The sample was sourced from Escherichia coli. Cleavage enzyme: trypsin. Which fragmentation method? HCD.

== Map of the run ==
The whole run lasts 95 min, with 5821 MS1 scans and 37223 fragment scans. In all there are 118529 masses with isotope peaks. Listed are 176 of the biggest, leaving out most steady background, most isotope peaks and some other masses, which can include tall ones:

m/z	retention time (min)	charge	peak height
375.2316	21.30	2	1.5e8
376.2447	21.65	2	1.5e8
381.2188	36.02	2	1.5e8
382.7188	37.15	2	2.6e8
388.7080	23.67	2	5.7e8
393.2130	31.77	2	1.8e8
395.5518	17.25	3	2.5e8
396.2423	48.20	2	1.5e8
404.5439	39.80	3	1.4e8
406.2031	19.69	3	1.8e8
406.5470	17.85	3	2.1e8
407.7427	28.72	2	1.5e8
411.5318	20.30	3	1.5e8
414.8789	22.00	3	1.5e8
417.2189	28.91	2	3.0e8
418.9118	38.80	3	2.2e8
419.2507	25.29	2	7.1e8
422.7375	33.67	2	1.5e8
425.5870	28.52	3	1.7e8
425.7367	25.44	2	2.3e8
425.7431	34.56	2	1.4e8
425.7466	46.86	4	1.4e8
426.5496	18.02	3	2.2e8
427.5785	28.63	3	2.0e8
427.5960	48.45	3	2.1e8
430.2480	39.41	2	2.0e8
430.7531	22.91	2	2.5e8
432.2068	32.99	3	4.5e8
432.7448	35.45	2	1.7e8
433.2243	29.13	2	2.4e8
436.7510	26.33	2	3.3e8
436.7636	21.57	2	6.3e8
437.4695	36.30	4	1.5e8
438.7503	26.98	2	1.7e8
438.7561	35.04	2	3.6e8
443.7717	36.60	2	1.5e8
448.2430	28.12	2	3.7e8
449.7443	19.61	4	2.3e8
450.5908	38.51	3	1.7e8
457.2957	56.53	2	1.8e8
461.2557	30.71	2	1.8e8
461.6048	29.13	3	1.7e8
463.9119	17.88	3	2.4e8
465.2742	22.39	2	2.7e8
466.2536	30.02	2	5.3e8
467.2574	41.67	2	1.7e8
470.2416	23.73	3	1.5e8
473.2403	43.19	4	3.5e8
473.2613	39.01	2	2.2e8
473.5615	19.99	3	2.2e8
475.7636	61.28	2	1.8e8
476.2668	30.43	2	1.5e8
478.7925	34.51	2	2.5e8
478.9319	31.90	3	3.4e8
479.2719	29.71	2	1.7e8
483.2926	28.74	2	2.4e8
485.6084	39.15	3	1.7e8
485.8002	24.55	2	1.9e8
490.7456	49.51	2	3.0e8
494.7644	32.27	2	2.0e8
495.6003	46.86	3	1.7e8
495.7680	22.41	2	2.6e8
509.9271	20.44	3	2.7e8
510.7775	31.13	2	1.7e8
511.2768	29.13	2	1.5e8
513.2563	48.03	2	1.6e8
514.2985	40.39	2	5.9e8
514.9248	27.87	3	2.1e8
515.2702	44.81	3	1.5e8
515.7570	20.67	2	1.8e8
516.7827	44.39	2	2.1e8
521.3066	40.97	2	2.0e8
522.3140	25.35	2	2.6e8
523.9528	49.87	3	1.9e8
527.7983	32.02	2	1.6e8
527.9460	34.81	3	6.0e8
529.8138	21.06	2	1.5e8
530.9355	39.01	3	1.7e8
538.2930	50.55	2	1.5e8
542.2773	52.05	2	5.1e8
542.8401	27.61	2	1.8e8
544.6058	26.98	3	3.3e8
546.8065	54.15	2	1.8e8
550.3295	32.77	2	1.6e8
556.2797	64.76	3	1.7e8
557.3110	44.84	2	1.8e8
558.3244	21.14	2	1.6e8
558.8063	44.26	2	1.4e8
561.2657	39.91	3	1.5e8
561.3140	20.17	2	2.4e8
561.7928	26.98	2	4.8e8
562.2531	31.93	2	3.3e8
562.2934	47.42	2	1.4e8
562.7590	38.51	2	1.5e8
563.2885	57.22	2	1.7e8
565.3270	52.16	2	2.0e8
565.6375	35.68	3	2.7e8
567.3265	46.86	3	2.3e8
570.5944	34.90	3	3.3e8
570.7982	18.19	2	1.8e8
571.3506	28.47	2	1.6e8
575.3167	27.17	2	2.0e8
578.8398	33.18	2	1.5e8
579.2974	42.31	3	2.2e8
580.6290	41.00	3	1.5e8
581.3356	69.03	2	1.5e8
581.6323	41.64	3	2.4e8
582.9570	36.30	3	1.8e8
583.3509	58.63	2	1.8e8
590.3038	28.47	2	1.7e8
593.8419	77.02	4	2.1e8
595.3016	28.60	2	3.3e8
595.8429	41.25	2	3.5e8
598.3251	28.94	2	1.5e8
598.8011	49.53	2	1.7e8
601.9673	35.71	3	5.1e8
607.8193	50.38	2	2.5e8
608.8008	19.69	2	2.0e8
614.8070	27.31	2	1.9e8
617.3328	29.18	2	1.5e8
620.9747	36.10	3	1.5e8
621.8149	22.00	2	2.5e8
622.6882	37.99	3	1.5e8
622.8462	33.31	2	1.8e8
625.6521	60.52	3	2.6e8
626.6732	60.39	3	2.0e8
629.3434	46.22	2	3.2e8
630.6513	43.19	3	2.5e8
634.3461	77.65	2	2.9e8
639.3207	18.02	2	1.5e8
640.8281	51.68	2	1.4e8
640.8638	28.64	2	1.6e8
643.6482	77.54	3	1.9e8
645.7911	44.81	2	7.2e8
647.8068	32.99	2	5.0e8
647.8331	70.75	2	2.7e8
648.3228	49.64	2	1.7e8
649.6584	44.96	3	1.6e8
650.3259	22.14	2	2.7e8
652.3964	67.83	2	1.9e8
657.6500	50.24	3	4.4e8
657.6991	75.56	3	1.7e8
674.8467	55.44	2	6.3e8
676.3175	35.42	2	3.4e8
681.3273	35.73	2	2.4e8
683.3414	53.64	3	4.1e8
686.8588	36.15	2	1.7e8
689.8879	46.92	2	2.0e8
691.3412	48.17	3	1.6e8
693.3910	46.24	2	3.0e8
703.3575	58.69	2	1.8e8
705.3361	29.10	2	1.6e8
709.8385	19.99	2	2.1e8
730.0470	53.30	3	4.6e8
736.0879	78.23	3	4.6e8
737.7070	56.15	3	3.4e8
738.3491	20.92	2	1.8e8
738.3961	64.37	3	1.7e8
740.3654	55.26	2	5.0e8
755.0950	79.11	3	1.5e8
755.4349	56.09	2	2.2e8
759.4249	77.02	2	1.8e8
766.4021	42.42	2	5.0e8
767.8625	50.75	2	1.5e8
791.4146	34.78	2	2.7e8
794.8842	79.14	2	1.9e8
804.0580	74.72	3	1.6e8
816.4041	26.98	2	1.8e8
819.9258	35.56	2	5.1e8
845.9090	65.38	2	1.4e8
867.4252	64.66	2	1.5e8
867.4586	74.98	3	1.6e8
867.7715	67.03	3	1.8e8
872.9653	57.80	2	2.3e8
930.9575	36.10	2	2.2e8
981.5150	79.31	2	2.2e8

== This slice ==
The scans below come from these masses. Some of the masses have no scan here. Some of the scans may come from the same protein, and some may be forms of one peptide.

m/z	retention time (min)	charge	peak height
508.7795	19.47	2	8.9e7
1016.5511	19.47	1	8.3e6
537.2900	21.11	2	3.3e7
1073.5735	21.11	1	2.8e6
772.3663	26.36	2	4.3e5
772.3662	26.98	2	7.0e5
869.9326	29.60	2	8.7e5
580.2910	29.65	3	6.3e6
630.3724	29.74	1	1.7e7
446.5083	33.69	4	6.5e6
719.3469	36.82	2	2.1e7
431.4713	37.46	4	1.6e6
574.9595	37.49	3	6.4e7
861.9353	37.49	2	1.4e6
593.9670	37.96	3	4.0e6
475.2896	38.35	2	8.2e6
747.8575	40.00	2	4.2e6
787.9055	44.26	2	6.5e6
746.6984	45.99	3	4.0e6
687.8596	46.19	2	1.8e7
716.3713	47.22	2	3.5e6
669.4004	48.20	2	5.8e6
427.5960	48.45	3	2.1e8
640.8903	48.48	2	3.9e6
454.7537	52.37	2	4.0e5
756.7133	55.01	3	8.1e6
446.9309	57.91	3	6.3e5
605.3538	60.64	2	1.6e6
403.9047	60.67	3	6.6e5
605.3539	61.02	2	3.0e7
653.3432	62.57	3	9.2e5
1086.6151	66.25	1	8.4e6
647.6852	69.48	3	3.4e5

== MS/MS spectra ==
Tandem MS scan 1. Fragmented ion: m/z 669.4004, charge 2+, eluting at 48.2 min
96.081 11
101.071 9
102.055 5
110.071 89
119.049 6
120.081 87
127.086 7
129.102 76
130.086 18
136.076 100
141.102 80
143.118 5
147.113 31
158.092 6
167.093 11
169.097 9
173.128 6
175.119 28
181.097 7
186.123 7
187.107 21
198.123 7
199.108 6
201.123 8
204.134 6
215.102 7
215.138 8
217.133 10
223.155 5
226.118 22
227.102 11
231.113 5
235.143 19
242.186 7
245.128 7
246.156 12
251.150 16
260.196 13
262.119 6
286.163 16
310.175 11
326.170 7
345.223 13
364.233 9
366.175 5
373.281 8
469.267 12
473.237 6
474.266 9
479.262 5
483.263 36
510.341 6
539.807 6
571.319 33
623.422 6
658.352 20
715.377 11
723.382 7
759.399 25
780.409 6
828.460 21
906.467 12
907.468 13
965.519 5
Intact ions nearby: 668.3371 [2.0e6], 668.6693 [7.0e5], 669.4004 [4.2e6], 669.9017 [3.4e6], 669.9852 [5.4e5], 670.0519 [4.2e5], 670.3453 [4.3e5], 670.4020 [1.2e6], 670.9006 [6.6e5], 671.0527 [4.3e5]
Peak identities:
ion	m/z
y1	147.113
y2	260.196
y3	373.281
y4	510.341
y5	623.422
b6	715.377
b7	828.460
b8	965.519
b8 2+	483.263
b9 2+	539.807
y1-H2O	129.102
y1-NH3	130.086
y2-H2O	242.186
b2-NH3	226.118
int. LHL	364.233
int. DLH	366.175
int. PFID	473.237
int. IDLH	479.262
int. PFIDLH	723.382
Imm-H	110.071
Imm-F	120.081
Best match: K(cam)GPFIDLHLLK
ID confidence: 25%
Runners-up: (cam)-KGPFIDLHLLK [15%]; KGPFID(cam)LHLLK [10%]

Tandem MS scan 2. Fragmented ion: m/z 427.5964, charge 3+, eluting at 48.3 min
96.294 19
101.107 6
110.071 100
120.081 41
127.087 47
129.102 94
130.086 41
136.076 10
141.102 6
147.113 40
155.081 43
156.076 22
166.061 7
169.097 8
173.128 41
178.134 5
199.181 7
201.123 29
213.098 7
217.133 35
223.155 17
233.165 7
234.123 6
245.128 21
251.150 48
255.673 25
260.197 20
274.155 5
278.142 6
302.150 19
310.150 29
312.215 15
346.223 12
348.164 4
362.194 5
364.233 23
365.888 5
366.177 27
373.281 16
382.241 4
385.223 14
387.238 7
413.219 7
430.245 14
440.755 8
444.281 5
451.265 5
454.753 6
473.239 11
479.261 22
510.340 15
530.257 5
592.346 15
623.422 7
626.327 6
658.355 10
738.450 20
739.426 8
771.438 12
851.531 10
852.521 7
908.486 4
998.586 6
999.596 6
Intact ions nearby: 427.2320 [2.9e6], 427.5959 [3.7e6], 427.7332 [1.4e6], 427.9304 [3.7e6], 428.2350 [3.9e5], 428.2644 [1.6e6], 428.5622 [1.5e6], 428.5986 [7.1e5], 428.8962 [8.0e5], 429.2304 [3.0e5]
Peak identities:
ion	m/z
y1	147.113
y2	260.197
y3	373.281
y4	510.340
y4 2+	255.673
y5	623.422
y5 2+	312.215
y6	738.450
y7	851.531
y9 3+	365.888
b4	430.245
b6	658.355
b7	771.438
b8 2+	454.753
y1-H2O	129.102
y1-NH3	130.086
b2-NH3	169.097
b4-NH3	413.219
a1	101.107
int. GPF	302.150
int. LHL	364.233
int. DLH	366.177
int. PFID	473.239
int. IDLH	479.261
Imm-H	110.071
Imm-F	120.081
Best match: KGPFIDLHLLK
ID confidence: 99%

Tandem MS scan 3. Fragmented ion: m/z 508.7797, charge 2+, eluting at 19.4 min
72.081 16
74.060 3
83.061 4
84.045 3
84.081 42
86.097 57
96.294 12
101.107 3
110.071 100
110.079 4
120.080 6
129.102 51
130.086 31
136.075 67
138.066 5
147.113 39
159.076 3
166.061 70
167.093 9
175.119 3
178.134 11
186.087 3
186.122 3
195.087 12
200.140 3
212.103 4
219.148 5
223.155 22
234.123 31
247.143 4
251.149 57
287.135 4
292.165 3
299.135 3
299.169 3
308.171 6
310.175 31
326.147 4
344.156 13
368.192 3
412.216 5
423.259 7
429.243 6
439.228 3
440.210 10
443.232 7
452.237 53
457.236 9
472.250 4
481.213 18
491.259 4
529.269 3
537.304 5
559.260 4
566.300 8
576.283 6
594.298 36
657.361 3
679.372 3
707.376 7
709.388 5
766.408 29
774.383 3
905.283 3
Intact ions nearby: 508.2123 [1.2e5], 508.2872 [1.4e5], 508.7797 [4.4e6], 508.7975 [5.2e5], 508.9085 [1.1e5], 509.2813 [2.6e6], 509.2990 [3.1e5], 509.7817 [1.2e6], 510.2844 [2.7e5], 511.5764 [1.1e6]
Peak identities:
ion	m/z
y1	147.113
y2	310.175
y3	423.259
y4	537.304
y6	709.388
y7	766.408
y8 2+	452.237
b2	251.149
b3	308.171
b6	594.298
b7	707.376
y1-H2O	129.102
y1-NH3	130.086
y2-H2O	292.165
y8-H2O 2+	443.232
b6-H2O	576.283
a2	223.155
a6	566.300
int. GT	159.076
int. HG-CO	167.093
int. AN	186.087
int. HG	195.087
int. TAN	287.135
int. ANI	299.169
int. GTAN	344.156
Imm-T	74.060
Imm-K-NH3	84.081
Imm-L/I	86.097
Imm-K	101.107
Imm-H	110.071
Imm-Y	136.075
Best match: IHGTANIYK
ID confidence: 99%

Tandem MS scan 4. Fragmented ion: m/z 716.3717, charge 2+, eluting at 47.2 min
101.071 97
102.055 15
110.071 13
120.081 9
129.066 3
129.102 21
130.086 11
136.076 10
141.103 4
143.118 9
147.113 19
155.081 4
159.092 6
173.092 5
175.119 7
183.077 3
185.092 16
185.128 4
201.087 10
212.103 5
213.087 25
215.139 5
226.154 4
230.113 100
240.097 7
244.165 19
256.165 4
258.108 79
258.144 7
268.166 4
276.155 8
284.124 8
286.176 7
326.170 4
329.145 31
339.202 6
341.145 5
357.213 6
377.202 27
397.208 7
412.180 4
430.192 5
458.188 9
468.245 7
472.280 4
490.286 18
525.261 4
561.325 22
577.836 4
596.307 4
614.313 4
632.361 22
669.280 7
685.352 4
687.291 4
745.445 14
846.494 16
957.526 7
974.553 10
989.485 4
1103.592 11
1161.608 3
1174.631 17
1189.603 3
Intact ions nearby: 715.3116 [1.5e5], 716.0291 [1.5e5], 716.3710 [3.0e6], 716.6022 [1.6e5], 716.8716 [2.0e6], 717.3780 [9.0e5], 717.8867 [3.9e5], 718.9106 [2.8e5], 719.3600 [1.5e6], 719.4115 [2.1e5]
Peak identities:
ion	m/z
y1	147.113
y2	276.155
y3	377.202
y4	490.286
y5	561.325
y6	632.361
y7	745.445
y8	846.494
y9	974.553
y10	1103.592
y11	1174.631
b1	129.066
b2	258.108
b3	329.145
b4	458.188
b6	687.291
y1-H2O	129.102
y1-NH3	130.086
y2-H2O	258.144
y4-H2O	472.280
y9-NH3	957.526
b2-H2O	240.097
b6-H2O	669.280
a1	101.071
a2	230.113
a4	430.192
int. EA-CO	173.092
int. EA-H2O	183.077
int. LA	185.128
int. EA	201.087
int. TL	215.139
int. LAA	256.165
int. TLA-H2O	268.166
int. TLA	286.176
int. TLAA	357.213
Imm-E	102.055
Best match: (cam)-AEAEQTLAALTEK
ID confidence: 80%

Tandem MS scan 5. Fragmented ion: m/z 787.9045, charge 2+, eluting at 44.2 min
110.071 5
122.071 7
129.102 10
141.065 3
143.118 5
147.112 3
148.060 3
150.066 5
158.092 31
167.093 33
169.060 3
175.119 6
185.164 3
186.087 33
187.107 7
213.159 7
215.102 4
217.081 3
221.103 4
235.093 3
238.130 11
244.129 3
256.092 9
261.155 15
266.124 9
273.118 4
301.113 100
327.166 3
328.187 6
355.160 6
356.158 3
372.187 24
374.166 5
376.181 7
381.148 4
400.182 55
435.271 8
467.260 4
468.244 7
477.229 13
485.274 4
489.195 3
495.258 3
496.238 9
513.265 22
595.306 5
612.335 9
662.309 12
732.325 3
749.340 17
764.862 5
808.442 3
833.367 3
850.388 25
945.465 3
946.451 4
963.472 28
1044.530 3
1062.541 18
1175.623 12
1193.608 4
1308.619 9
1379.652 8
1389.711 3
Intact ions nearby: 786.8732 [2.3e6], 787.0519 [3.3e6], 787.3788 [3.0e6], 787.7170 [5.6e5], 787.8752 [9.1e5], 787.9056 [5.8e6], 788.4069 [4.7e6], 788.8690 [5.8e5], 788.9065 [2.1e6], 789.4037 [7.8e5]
Peak identities:
ion	m/z
y1	147.112
y2	261.155
y3	376.181
y4	477.229
y6	662.309
y7	749.340
y8	850.388
y9	963.472
y10	1062.541
y11	1175.623
y13	1389.711
b2	186.087
b3	301.113
b4	400.182
b5	513.265
b6	612.335
y1-H2O	129.102
y2-NH3	244.129
y8-NH3	833.367
y9-H2O	945.465
y9-NH3	946.451
y10-H2O	1044.530
b5-H2O	495.258
a2	158.092
a3	273.118
a4	372.187
a5	485.274
int. VL-CO	185.164
int. DV-CO	187.107
int. VL	213.159
int. DV	215.102
int. TD	217.081
int. DVL	328.187
int. TSGQ	374.166
Best match: (cam)-GADVLVLTSGQTDNK
ID confidence: 65%

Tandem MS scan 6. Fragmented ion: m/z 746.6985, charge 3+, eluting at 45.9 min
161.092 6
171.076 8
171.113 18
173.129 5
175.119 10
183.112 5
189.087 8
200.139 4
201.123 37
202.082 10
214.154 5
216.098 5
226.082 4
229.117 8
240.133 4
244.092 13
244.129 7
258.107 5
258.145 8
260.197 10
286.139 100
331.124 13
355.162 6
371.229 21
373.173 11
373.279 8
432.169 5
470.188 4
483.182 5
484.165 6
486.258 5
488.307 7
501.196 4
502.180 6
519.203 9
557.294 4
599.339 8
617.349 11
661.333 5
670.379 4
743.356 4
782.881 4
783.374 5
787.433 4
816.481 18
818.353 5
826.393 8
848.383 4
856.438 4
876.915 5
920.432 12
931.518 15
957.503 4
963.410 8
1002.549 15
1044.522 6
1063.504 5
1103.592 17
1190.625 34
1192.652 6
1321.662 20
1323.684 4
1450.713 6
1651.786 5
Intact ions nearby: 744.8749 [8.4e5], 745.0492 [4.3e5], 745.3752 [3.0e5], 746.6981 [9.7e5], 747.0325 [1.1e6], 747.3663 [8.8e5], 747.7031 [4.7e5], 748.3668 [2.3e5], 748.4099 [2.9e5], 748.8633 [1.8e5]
Peak identities:
ion	m/z
y2	260.197
y3	373.279
y4	488.307
y5	617.349
y7	816.481
y8	931.518
y9	1002.549
y10	1103.592
y11	1190.625
y12	1321.662
y12 2+	661.333
y13	1450.713
y14 2+	782.881
y15	1651.786
y15 2+	826.393
y16 2+	876.915
y17 2+	920.432
b2	171.113
b3	286.139
b5	486.258
y5-H2O	599.339
a3	258.145
int. ST-CO	161.092
int. ST-H2O	171.076
int. IS-CO	173.129
int. IS-H2O	183.112
int. ST	189.087
int. AK	200.139
int. IS	201.123
int. SN	202.082
int. NE-CO	216.098
int. NE-H2O	226.082
int. DI	229.117
int. NE	244.092
int. ADA	258.107
int. SNE	331.124
int. KED-H2O	355.162
int. KED	373.173
int. TSNE	432.169
Best match: IGDISTSNEMSTADAKEDLIK
ID confidence: 99%

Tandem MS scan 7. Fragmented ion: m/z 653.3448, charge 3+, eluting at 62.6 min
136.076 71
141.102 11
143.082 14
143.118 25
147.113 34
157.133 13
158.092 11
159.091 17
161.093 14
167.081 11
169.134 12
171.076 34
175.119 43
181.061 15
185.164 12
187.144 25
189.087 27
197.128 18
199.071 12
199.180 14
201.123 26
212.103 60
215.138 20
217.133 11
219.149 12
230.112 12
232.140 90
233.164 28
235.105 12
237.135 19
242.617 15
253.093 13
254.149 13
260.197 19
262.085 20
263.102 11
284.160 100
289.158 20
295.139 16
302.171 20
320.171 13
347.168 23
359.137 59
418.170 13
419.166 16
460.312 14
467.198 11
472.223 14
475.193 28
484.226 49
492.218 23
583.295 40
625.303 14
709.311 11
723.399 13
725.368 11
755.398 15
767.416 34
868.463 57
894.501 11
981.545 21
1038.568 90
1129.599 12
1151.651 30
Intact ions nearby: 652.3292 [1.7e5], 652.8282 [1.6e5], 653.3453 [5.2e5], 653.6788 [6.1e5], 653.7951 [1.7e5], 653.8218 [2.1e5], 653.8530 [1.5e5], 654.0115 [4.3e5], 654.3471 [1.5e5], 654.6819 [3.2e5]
Peak identities:
ion	m/z
y1	175.119
y2	232.140
y3	347.168
y4	484.226
y4 2+	242.617
y5	583.295
y7	767.416
y8	868.463
y9	981.545
y10	1038.568
y11	1151.651
y14 2+	755.398
b2	189.087
b3	302.171
y1-NH3	158.092
y4-NH3	467.198
y14-CH4SO 2+	723.399
b2-H2O	171.076
b3-H2O	284.160
a2	161.093
int. TI-CO	187.144
int. TI-H2O	197.128
int. PN	212.103
int. TI	215.138
int. VH	237.135
int. HN(deam)	253.093
int. NM(ox)	262.085
int. PNM(ox)	359.137
int. PNM(ox)I	472.223
Best match: STIFPNM(ox)IGLTIAVHN(deam)GR
ID confidence: 99%

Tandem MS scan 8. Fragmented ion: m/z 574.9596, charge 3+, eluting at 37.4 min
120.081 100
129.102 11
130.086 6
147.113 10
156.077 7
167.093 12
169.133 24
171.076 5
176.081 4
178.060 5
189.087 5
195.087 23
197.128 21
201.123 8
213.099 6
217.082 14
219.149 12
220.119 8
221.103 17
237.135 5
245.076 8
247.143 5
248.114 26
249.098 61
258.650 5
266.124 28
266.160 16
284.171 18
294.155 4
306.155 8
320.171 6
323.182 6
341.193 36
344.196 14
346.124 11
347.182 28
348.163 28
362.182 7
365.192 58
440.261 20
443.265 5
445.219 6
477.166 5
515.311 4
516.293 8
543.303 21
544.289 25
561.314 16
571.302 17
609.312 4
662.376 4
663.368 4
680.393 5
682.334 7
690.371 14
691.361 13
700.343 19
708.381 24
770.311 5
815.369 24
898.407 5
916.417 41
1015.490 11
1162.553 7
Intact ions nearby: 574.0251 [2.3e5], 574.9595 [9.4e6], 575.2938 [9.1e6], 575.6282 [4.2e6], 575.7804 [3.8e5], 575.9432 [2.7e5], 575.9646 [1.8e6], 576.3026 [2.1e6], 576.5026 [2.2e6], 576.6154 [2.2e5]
Peak identities:
ion	m/z
y1	147.113
y2	284.171
y3	341.193
y4	440.261
y5	571.302
y6	700.343
y7	815.369
y8	916.417
y9	1015.490
y10	1162.553
b2	266.124
b3	365.192
b5	561.314
b6	708.381
y1-H2O	129.102
y1-NH3	130.086
y2-H2O	266.160
y3-H2O	323.182
y6-H2O	682.334
y8-H2O	898.407
b2-H2O	248.114
b2-NH3	249.098
b3-H2O	347.182
b3-NH3	348.163
b4-NH3	445.219
b5-H2O	543.303
b5-NH3	544.289
b6-H2O	690.371
b6-NH3	691.361
int. GH-CO	167.093
int. VP-CO	169.133
int. TD-CO	189.087
int. GH	195.087
int. VP	197.128
int. VT	201.123
int. TD	217.082
int. VF-CO	219.149
int. HV	237.135
int. DE	245.076
int. VF	247.143
int. VGH	294.155
int. PVF	344.196
int. TDE	346.124
int. VPVF	443.265
int. TDEM	477.166
Imm-F	120.081
Best match: QHVPVFVTDEMVGHK
ID confidence: 99%

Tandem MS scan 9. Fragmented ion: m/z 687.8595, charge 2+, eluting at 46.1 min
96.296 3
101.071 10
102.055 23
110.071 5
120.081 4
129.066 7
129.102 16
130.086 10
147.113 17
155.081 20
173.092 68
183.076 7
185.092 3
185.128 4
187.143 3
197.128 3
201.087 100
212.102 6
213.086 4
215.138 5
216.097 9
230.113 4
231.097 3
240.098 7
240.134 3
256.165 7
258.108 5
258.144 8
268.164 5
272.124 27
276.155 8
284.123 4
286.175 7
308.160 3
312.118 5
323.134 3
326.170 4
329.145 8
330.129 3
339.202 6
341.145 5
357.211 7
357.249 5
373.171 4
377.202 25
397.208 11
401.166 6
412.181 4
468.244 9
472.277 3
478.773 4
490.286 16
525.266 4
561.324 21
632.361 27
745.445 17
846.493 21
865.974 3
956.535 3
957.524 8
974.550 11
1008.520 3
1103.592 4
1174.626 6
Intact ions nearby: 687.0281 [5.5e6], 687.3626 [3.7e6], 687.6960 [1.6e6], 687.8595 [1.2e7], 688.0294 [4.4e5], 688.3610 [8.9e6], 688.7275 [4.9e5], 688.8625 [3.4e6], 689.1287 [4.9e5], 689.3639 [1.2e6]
Peak identities:
ion	m/z
y1	147.113
y2	276.155
y3	377.202
y4	490.286
y5	561.324
y6	632.361
y7	745.445
y8	846.493
y9	974.550
y10	1103.592
y11	1174.626
b2	201.087
b3	272.124
b4	401.166
y1-H2O	129.102
y1-NH3	130.086
y2-H2O	258.144
y4-H2O	472.277
y9-H2O	956.535
y9-NH3	957.524
y9-H2O 2+	478.773
b2-H2O	183.076
a2	173.092
a4	373.171
int. LA	185.128
int. TL-CO	187.143
int. TL-H2O	197.128
int. QT-H2O	212.102
int. TE-H2O	213.086
int. TL	215.138
int. QT	230.113
int. TE	231.097
int. EQ-H2O	240.098
int. LAA	256.165
int. EQ	258.108
int. TLA-H2O	268.164
int. TLA	286.175
int. EAE-H2O	312.118
int. AEQ	329.145
int. EAE	330.129
int. TLAA	357.211
Imm-Q	101.071
Imm-E	102.055
Best match: AEAEQTLAALTEK
ID confidence: 99%

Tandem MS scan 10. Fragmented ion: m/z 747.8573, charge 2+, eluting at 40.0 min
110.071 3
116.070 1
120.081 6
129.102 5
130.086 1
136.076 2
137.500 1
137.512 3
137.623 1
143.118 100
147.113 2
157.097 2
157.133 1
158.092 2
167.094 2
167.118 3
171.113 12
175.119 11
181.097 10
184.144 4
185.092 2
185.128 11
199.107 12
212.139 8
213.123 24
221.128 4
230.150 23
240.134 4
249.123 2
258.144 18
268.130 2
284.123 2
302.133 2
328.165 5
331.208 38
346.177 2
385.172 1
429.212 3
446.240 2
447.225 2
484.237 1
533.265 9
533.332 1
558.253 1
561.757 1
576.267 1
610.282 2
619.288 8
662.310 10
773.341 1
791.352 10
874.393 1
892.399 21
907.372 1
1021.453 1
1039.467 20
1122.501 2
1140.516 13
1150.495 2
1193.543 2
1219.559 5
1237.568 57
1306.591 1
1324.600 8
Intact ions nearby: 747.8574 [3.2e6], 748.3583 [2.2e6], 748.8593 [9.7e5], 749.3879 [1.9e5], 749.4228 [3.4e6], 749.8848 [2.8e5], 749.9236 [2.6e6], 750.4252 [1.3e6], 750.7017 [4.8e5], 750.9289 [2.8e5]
Peak identities:
ion	m/z
y1	175.119
y3	331.208
y4	446.240
y5	533.265
y6	662.310
y7	791.352
y8	892.399
y9	1039.467
y10	1140.516
y11	1237.568
y11 2+	619.288
y12	1324.600
b1	171.113
b2	258.144
y1-NH3	158.092
y4-NH3	429.212
y7-H2O	773.341
y8-H2O	874.393
y9-H2O	1021.453
y10-H2O	1122.501
y10-H2O 2+	561.757
y11-H2O	1219.559
y11-H2O 2+	610.282
y12-H2O	1306.591
b2-H2O	240.134
a1	143.118
a2	230.150
int. GV-CO	129.102
int. GV	157.097
int. PT-H2O	181.097
int. SP	185.092
int. PT	199.107
int. TF-CO	221.128
int. TF	249.123
int. PTF-H2O	328.165
int. PTF	346.177
int. PTFT	447.225
int. PTFTE	576.267
Imm-F	120.081
Best match: (cam)-ISPTFTEESDGVR
ID confidence: 85%

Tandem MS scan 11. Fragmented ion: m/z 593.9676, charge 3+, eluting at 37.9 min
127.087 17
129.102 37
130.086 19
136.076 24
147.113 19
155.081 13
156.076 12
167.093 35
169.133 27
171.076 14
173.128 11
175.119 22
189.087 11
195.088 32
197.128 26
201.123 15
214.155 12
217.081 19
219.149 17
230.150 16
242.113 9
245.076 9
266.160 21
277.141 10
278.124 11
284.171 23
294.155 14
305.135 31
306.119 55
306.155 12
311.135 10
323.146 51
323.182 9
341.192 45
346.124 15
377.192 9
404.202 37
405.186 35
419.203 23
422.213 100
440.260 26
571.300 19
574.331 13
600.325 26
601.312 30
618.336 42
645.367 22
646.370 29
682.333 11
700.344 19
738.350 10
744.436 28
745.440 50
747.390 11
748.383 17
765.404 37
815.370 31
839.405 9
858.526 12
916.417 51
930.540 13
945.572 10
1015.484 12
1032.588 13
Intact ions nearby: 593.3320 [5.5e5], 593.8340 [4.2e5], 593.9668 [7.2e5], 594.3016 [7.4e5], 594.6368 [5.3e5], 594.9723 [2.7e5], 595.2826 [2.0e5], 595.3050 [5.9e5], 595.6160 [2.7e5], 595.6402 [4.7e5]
Relative to scan 8, this peptide measures about 57.02 Da heavier. The peaks in common include that scan's y2, y3, y4, y5, y6, y7, y8 and y9. Moved by the same mass: that scan's b2 to 323.146, b3 to 422.213, b5 to 618.336, b6 to 765.404.
Peak identities:
ion	m/z
y1	147.113
y2	284.171
y3	341.192
y4	440.260
y5	571.300
y6	700.344
y7	815.370
y8	916.417
y9	1015.484
b2	323.146
b3	422.213
b5	618.336
b6	765.404
y1-H2O	129.102
y1-NH3	130.086
y2-H2O	266.160
y3-H2O	323.182
y6-H2O	682.333
b2-H2O	305.135
b2-NH3	306.119
b3-H2O	404.202
b3-NH3	405.186
b5-H2O	600.325
b5-NH3	601.312
b6-H2O	747.390
int. GH-CO	167.093
int. VP-CO	169.133
int. VT-CO	173.128
int. TD-CO	189.087
int. GH	195.088
int. VP	197.128
int. VT	201.123
int. TD	217.081
int. DE	245.076
int. VGH	294.155
int. TDE	346.124
Best match: (cam)-QHVPVFVTDEMVGHK
ID confidence: 50%
Runners-up: QH(cam)VPVFVTDEMVGHK [20%]

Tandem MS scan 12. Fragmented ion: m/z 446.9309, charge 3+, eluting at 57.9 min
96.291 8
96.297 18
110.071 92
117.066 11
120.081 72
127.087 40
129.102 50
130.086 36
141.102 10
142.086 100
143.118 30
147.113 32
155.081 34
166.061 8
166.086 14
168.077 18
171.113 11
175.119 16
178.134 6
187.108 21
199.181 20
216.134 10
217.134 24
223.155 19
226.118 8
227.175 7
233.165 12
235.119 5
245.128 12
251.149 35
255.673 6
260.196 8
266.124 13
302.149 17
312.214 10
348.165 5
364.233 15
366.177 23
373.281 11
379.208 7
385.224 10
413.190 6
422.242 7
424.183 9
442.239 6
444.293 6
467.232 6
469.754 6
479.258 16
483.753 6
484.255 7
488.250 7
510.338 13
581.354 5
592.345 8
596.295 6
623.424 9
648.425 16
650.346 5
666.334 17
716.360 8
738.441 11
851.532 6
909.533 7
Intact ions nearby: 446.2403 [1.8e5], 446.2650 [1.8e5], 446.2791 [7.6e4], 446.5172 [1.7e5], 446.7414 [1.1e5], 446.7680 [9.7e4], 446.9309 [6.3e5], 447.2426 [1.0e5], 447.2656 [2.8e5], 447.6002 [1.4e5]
Compared with scan 2, the neutral mass is about 58.00 Da heavier. Recurring here: scan 2's y2, y3, y4, y4 2+, y5, y5 2+, y6 and y7. Moved by the same mass, divided by the ion's charge: that scan's b4 to 488.250, b6 to 716.360, b8 2+ to 483.753.
Peak identities:
ion	m/z
y1	147.113
y2	260.196
y3	373.281
y4	510.338
y4 2+	255.673
y5	623.424
y5 2+	312.214
y6	738.441
y7	851.532
b4	488.250
b6	716.360
b8 2+	483.753
y1-H2O	129.102
y1-NH3	130.086
b2-H2O	226.118
a2	216.134
int. GPF	302.149
int. LHL	364.233
int. DLH	366.177
int. IDLH	479.258
Imm-H	110.071
Imm-F	120.081
b8 2+ isotope	484.255
Best match: K(cm)GPFIDLHLLK
ID confidence: 75%

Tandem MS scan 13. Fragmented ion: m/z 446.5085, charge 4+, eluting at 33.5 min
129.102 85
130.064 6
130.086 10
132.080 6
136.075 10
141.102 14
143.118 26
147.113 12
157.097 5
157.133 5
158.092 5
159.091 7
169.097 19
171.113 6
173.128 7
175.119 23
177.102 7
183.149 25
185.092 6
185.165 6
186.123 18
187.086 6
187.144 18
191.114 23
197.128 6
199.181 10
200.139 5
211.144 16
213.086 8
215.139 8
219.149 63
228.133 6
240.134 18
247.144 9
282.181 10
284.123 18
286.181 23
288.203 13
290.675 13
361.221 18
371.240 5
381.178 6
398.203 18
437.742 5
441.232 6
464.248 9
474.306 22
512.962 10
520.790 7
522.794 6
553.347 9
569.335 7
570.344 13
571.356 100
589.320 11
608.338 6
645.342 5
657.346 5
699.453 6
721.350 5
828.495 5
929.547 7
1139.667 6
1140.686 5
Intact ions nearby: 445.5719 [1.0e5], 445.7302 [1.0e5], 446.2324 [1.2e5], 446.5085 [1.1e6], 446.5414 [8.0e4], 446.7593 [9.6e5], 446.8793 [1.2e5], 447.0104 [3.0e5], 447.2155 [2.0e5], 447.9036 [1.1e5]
Peak identities: no ion series assigned
Best match: unknown

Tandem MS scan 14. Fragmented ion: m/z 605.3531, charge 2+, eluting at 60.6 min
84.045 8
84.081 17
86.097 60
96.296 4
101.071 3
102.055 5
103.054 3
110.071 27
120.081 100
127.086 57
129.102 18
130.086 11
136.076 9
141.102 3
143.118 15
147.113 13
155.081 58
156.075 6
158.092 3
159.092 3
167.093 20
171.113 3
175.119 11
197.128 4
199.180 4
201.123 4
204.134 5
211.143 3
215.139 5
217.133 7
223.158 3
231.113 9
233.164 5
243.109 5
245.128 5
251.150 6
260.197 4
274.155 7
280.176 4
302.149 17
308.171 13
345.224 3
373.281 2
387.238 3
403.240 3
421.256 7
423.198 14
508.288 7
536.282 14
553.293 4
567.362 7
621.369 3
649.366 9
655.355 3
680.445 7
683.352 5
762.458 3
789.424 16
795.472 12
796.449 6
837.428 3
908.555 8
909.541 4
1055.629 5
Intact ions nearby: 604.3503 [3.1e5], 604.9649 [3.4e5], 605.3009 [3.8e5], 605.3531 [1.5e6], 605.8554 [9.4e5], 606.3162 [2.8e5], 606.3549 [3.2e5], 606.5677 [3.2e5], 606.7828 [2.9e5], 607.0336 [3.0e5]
Against scan 2, this peptide measures about 71.08 Da lighter. Shared peaks include that scan's y1, y2 and y3.
Peak identities:
ion	m/z
y1	147.113
y2	260.197
y3	373.281
y4	567.362
y5	680.445
y6	795.472
y7	908.555
y8	1055.629
b2	155.081
b3	302.149
b7	837.428
y1-H2O	129.102
y1-NH3	130.086
a2	127.086
a3	274.155
int. PF-CO	217.133
int. PF	245.128
int. LH(cam)-CO	280.176
int. LH(cam)	308.171
int. LH(cam)L	421.256
int. DLH(cam)	423.198
int. IDLH(cam)	536.282
Imm-K-NH3	84.081
Imm-L/I	86.097
Imm-H	110.071
Imm-F	120.081
Best match: GPFIDLH(cam)LLK
ID confidence: 90%

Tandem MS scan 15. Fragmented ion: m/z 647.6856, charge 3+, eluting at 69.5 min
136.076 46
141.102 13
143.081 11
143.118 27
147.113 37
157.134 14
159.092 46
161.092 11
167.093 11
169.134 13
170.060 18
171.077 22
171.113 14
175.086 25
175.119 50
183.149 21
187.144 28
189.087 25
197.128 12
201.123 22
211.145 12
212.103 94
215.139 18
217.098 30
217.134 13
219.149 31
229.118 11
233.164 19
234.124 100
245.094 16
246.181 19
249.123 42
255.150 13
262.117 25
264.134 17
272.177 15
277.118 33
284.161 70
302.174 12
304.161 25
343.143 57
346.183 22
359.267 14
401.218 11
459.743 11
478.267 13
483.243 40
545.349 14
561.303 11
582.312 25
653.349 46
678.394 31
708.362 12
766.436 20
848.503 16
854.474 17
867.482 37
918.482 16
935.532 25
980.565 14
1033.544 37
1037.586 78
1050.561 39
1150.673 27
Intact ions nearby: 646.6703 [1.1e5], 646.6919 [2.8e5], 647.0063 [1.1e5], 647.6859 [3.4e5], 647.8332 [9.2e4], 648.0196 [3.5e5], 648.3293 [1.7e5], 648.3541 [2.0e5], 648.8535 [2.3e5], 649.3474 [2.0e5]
Against scan 7, the neutral mass is about 16.98 Da lighter. The peaks in common include that scan's b2, b3 and y1.
Peak identities:
ion	m/z
y1	175.119
y3	346.183
y4	483.243
y5	582.312
y6	653.349
y7	766.436
y8	867.482
y9	980.565
y10	1037.586
y11	1150.673
b2	189.087
b3	302.174
b2-H2O	171.077
b3-H2O	284.161
a2	161.092
int. PNM	343.143
Best match: STIFPNMIGLTIAVHNGR
ID confidence: 99%

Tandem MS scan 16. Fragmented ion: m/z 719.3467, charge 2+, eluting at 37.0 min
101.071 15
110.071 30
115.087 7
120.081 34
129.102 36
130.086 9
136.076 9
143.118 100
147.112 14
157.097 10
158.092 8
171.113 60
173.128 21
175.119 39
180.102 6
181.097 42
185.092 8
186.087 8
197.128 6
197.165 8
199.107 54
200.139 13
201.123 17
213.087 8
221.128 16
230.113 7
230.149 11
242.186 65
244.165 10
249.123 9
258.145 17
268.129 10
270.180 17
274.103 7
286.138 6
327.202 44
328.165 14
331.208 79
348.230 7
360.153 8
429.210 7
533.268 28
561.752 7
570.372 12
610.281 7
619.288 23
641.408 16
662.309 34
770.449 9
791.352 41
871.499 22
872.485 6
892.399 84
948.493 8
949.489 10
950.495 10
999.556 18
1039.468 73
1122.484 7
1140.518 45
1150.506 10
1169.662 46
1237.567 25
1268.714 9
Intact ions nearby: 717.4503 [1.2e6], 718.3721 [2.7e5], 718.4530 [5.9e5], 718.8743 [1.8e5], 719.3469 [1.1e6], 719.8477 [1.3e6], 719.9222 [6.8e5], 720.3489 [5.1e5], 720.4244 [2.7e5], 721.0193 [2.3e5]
Against scan 10, this peptide measures about 57.02 Da lighter. Shared peaks include that scan's y5, y6, y7, y8, y9, y10, y11 and y11 2+. Shifted by that mass: scan 10's b2 to 201.123.
Peak identities:
ion	m/z
y1	175.119
y3	331.208
y5	533.268
y6	662.309
y7	791.352
y8	892.399
y9	1039.468
y10	1140.518
y11	1237.567
y11 2+	619.288
b2	201.123
y1-NH3	158.092
y4-NH3	429.210
y10-H2O 2+	561.752
y11-H2O 2+	610.281
a2	173.128
a3	270.180
int. GV-CO	129.102
int. GV	157.097
int. PT-CO	171.113
int. PT-H2O	181.097
int. SP	185.092
int. PT	199.107
int. TF-CO	221.128
int. TF	249.123
int. SPT-H2O	268.129
int. SPT	286.138
Imm-F	120.081
Best match: ISPTFTEESDGVR
ID confidence: 99%

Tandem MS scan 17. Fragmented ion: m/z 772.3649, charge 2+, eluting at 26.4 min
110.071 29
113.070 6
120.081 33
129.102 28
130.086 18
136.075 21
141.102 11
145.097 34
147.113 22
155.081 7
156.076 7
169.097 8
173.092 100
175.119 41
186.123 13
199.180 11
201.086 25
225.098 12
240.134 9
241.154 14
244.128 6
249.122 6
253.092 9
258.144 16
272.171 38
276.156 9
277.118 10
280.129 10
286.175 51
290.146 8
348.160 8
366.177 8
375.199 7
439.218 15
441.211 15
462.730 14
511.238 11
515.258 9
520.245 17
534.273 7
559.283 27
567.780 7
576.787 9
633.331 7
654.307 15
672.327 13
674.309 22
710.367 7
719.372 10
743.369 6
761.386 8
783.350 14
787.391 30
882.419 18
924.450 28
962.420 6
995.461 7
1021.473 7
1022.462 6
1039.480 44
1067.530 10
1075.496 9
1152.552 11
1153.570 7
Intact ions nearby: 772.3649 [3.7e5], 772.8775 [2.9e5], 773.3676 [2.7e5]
Peak identities:
ion	m/z
y1	147.113
y2	276.156
y3	439.218
y5	654.307
y6	783.350
y7	882.419
y8	1067.530
y8 2+	534.273
y10 2+	672.327
b2	201.086
b6	761.386
y1-H2O	129.102
y1-NH3	130.086
y2-H2O	258.144
b6-H2O	743.369
a2	173.092
Imm-F	120.081
Imm-Y	136.075
Best match: AEFEK(cam)VESQYEK
ID confidence: 90%

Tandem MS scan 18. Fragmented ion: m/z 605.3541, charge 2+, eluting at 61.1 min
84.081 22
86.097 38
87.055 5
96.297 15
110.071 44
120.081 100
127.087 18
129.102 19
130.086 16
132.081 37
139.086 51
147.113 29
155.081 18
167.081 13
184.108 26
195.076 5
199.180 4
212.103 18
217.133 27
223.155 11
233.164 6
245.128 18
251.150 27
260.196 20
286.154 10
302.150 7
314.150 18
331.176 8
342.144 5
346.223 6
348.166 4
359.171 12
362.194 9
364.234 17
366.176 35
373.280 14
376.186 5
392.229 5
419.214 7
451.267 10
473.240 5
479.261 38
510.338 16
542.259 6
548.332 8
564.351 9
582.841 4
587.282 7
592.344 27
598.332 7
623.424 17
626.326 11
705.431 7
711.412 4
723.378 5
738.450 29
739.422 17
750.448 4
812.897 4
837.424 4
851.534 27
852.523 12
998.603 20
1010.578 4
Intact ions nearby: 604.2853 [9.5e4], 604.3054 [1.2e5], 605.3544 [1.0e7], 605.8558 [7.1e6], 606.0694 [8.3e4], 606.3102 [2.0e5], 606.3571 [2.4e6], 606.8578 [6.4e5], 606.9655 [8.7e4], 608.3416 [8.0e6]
The same precursor as scan 14. A modification may sit on another residue here, which would move the fragments between the two sites. The peaks in common include scan 14's b7, y1, y2 and y3.
Peak identities:
ion	m/z
y1	147.113
y2	260.196
y3	373.280
y4	510.338
y5	623.424
y6	738.450
y7	851.534
y8	998.603
y9 2+	548.332
b2	212.103
b3	359.171
b5	587.282
b7	837.424
b7 2+	419.214
y1-H2O	129.102
y1-NH3	130.086
a1	87.055
a2	184.108
a3	331.176
int. PF-CO	217.133
int. LH-CO	223.155
int. PF	245.128
int. LH	251.150
int. LHL	364.234
int. DLH	366.176
int. FID	376.186
int. PFID	473.240
int. IDLH	479.261
int. PFIDLH	723.378
Imm-K-NH3	84.081
Imm-L/I	86.097
Imm-H	110.071
Imm-F	120.081
Best match: (cam)-GPFIDLHLLK
ID confidence: 75%

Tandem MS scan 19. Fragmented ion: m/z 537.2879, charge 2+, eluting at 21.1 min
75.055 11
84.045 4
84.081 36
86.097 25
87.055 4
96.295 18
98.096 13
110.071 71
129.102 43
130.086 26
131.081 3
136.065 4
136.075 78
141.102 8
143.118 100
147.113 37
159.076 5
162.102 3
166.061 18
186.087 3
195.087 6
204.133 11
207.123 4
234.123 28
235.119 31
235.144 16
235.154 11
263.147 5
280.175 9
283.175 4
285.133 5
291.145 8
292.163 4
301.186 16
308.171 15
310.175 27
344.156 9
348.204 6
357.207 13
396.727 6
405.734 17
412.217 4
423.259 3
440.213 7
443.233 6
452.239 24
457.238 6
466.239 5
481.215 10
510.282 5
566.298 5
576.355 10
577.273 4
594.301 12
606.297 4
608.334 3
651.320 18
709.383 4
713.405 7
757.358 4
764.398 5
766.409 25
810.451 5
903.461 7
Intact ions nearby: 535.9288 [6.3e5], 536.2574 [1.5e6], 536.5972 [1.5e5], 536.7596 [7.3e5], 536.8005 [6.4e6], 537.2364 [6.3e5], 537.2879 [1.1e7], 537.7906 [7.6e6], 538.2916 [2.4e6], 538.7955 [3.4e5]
Against scan 3, this peptide measures about 57.02 Da heavier. Recurring here: scan 3's y1, y2, y3, y6, y7 and y8 2+. Shifted by that mass: that scan's b2 to 308.171, b6 to 651.320, b7 to 764.398.
Peak identities:
ion	m/z
y1	147.113
y2	310.175
y3	423.259
y5	608.334
y6	709.383
y7	766.409
y8	903.461
y8 2+	452.239
b2	308.171
b4	466.239
b6	651.320
b7	764.398
y1-H2O	129.102
y1-NH3	130.086
y2-H2O	292.163
y8-H2O 2+	443.233
a1	143.118
a2	280.175
int. GT-CO	131.081
int. GT	159.076
int. AN	186.087
int. HG	195.087
int. GTAN	344.156
Imm-K-NH3	84.081
Imm-L/I	86.097
Imm-N	87.055
Imm-H	110.071
Imm-Y	136.075
Best match: (cam)-IHGTANIYK
ID confidence: 85%

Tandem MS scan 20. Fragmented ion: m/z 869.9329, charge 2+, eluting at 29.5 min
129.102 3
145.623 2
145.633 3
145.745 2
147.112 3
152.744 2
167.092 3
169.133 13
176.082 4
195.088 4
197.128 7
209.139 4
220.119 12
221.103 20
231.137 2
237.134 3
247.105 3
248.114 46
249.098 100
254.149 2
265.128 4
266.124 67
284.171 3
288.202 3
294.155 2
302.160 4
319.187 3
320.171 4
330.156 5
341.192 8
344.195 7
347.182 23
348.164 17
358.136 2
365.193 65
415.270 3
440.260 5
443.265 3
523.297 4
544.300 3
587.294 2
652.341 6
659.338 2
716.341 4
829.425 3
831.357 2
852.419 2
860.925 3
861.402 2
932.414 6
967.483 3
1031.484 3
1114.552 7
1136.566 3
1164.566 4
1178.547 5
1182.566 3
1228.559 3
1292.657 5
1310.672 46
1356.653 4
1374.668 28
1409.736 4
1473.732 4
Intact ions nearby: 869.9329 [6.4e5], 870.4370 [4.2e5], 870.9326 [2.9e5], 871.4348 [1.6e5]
Compared with scan 8, the neutral mass is about 15.99 Da heavier. The peaks in common include that scan's b2, b3, y1, y2, y3 and y4. Shifted by that mass: scan 8's y5 to 587.294, y6 to 716.341, y7 to 831.357, y8 to 932.414, y9 to 1031.484.
Peak identities:
ion	m/z
y1	147.112
y2	284.171
y3	341.192
y4	440.260
y5	587.294
y6	716.341
y7	831.357
y8	932.414
y9	1031.484
y10	1178.547
y12	1374.668
y13	1473.732
b2	266.124
b3	365.193
y1-H2O	129.102
y5-CH4SO	523.297
y6-CH4SO	652.341
y9-CH4SO	967.483
y10-CH4SO	1114.552
y12-CH4SO	1310.672
y12-H2O	1356.653
y13-CH4SO	1409.736
b2-H2O	248.114
b2-NH3	249.098
b3-H2O	347.182
b3-NH3	348.164
prec-H2O 2+	860.925
int. GH-CO	167.092
int. VP-CO	169.133
int. GH	195.088
int. VP	197.128
int. HV-CO	209.139
int. HV	237.134
int. VGH	294.155
int. PVF	344.195
int. VPVF	443.265
int. PVFVTD	659.338
Best match: QHVPVFVTDEM(ox)VGHK
ID confidence: 99%

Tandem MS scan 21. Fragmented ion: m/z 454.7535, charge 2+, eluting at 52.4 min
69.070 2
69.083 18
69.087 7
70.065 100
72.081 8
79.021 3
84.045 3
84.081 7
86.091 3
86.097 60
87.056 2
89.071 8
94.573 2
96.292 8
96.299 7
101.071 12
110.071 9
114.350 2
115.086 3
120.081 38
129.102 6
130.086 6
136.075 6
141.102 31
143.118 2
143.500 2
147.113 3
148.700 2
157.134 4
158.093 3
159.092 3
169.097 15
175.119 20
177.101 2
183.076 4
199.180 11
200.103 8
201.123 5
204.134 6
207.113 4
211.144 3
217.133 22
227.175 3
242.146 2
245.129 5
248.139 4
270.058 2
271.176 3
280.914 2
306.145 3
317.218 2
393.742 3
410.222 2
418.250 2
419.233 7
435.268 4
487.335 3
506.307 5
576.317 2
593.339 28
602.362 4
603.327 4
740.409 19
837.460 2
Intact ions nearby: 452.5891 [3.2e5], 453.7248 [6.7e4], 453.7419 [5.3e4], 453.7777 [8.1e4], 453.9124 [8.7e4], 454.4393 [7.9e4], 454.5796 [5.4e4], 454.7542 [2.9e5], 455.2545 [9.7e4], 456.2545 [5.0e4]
Peak identities:
ion	m/z
y1	175.119
y3	435.268
y4	506.307
y5	593.339
y6	740.409
y7	837.460
y7 2+	419.233
b2	169.097
y1-NH3	158.093
y2-NH3	271.176
y5-NH3	576.317
a2	141.102
int. PF-CO	217.133
int. PF	245.129
int. FSA	306.145
Imm-P	70.065
Imm-L/I	86.097
Imm-F	120.081
Best match: APFSAFLR
ID confidence: 99%

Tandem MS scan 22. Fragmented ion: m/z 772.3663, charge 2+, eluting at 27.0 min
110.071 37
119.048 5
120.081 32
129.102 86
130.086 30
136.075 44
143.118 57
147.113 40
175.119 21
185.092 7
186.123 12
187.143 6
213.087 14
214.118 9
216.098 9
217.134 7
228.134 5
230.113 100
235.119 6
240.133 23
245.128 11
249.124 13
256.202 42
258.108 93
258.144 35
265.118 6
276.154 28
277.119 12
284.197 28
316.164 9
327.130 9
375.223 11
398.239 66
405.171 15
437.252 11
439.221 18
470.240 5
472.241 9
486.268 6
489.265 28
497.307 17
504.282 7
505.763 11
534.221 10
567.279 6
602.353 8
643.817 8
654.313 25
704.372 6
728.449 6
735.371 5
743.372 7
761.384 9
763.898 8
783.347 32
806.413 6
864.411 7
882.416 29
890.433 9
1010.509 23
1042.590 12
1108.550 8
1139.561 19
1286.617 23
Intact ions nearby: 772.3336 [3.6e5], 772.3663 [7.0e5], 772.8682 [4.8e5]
The same precursor as scan 17. A modification may sit on another residue here, which would move the fragments between the two sites. The peaks in common include that scan's b6, y1, y2, y3, y5, y6 and y7.
Peak identities:
ion	m/z
y1	147.113
y2	276.154
y3	439.221
y4	567.279
y5	654.313
y6	783.347
y7	882.416
y8	1010.509
y8 2+	505.763
y9	1139.561
y10	1286.617
y10 2+	643.817
b2	258.108
b3	405.171
b4	534.221
b6	761.384
b7	890.433
y1-H2O	129.102
y1-NH3	130.086
y2-H2O	258.144
y7-H2O	864.411
b6-H2O	743.372
a2	230.113
int. SQ	216.098
int. EF-CO	249.124
int. EF	277.119
int. FEKV	504.282
Imm-F	120.081
Imm-Y	136.075
Best match: (cam)-AEFEKVESQYEK
ID confidence: 70%

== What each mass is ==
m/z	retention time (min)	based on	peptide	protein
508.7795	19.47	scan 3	IHGTANIYK	yahO
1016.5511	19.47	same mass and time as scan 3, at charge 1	IHGTANIYK	yahO
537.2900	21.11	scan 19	(cam)-IHGTANIYK	yahO
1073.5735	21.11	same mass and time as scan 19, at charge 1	(cam)-IHGTANIYK	yahO
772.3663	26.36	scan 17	AEFEK(cam)VESQYEK	yahO
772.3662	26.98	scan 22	(cam)-AEFEKVESQYEK (uncertain)	yahO, if the peptide is right
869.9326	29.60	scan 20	QHVPVFVTDEM(ox)VGHK	rpsS
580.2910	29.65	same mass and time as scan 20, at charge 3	QHVPVFVTDEM(ox)VGHK	rpsS
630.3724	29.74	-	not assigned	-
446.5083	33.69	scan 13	not assigned	-
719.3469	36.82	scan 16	ISPTFTEESDGVR	UPF0381 protein YfcZ (A0A0H3JMF7)
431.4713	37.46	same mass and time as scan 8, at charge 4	QHVPVFVTDEMVGHK	rpsS
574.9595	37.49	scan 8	QHVPVFVTDEMVGHK	rpsS
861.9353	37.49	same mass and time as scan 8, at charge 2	QHVPVFVTDEMVGHK	rpsS
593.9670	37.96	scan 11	(cam)-QHVPVFVTDEMVGHK (uncertain)	rpsS, if the peptide is right
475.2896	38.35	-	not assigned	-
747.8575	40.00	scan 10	(cam)-ISPTFTEESDGVR	UPF0381 protein YfcZ (A0A0H3JMF7)
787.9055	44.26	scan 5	(cam)-GADVLVLTSGQTDNK (uncertain)	yahO, if the peptide is right
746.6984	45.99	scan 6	IGDISTSNEMSTADAKEDLIK	yahO
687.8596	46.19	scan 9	AEAEQTLAALTEK	UPF0381 protein YfcZ (A0A0H3JMF7)
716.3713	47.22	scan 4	(cam)-AEAEQTLAALTEK (uncertain)	UPF0381 protein YfcZ (A0A0H3JMF7), if the peptide is right
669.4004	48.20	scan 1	K(cam)GPFIDLHLLK (only a guess)	rpsS, if the peptide is right
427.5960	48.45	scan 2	KGPFIDLHLLK	rpsS
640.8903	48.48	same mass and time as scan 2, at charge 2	KGPFIDLHLLK	rpsS
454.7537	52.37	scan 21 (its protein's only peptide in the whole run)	APFSAFLR	pabB (rests on one peptide)
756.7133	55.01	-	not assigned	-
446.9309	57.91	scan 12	K(cm)GPFIDLHLLK (uncertain)	rpsS, if the peptide is right
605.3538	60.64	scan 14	GPFIDLH(cam)LLK	rpsS
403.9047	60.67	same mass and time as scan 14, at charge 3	GPFIDLH(cam)LLK	rpsS
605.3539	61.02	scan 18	(cam)-GPFIDLHLLK (uncertain)	rpsS, if the peptide is right
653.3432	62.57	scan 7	STIFPNM(ox)IGLTIAVHN(deam)GR	rpsS
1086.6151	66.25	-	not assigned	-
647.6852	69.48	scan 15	STIFPNMIGLTIAVHNGR	rpsS

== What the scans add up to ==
- Scans 2, 7, 8, 14, 15 and 20: 4 peptides of Small ribosomal subunit protein uS19 (rpsS, P0A7U5). These scans cover residues 7-17 and 38-70 of its 92 residues. Scans 1, 11, 12 and 18 may belong here too.
- Scans 3, 6, 17 and 19: 3 peptides of Uncharacterized protein YahO (yahO, P75694). These scans cover residues 28-60 and 81-89 of its 91 residues. Scans 5 and 22 may belong here too.
- Scans 9, 10 and 16: 2 peptides of UPF0381 protein YfcZ (Z3606, A0A0H3JMF7). These scans cover residues 46-58 and 69-81 of its 102 residues. Scan 4 may belong here too.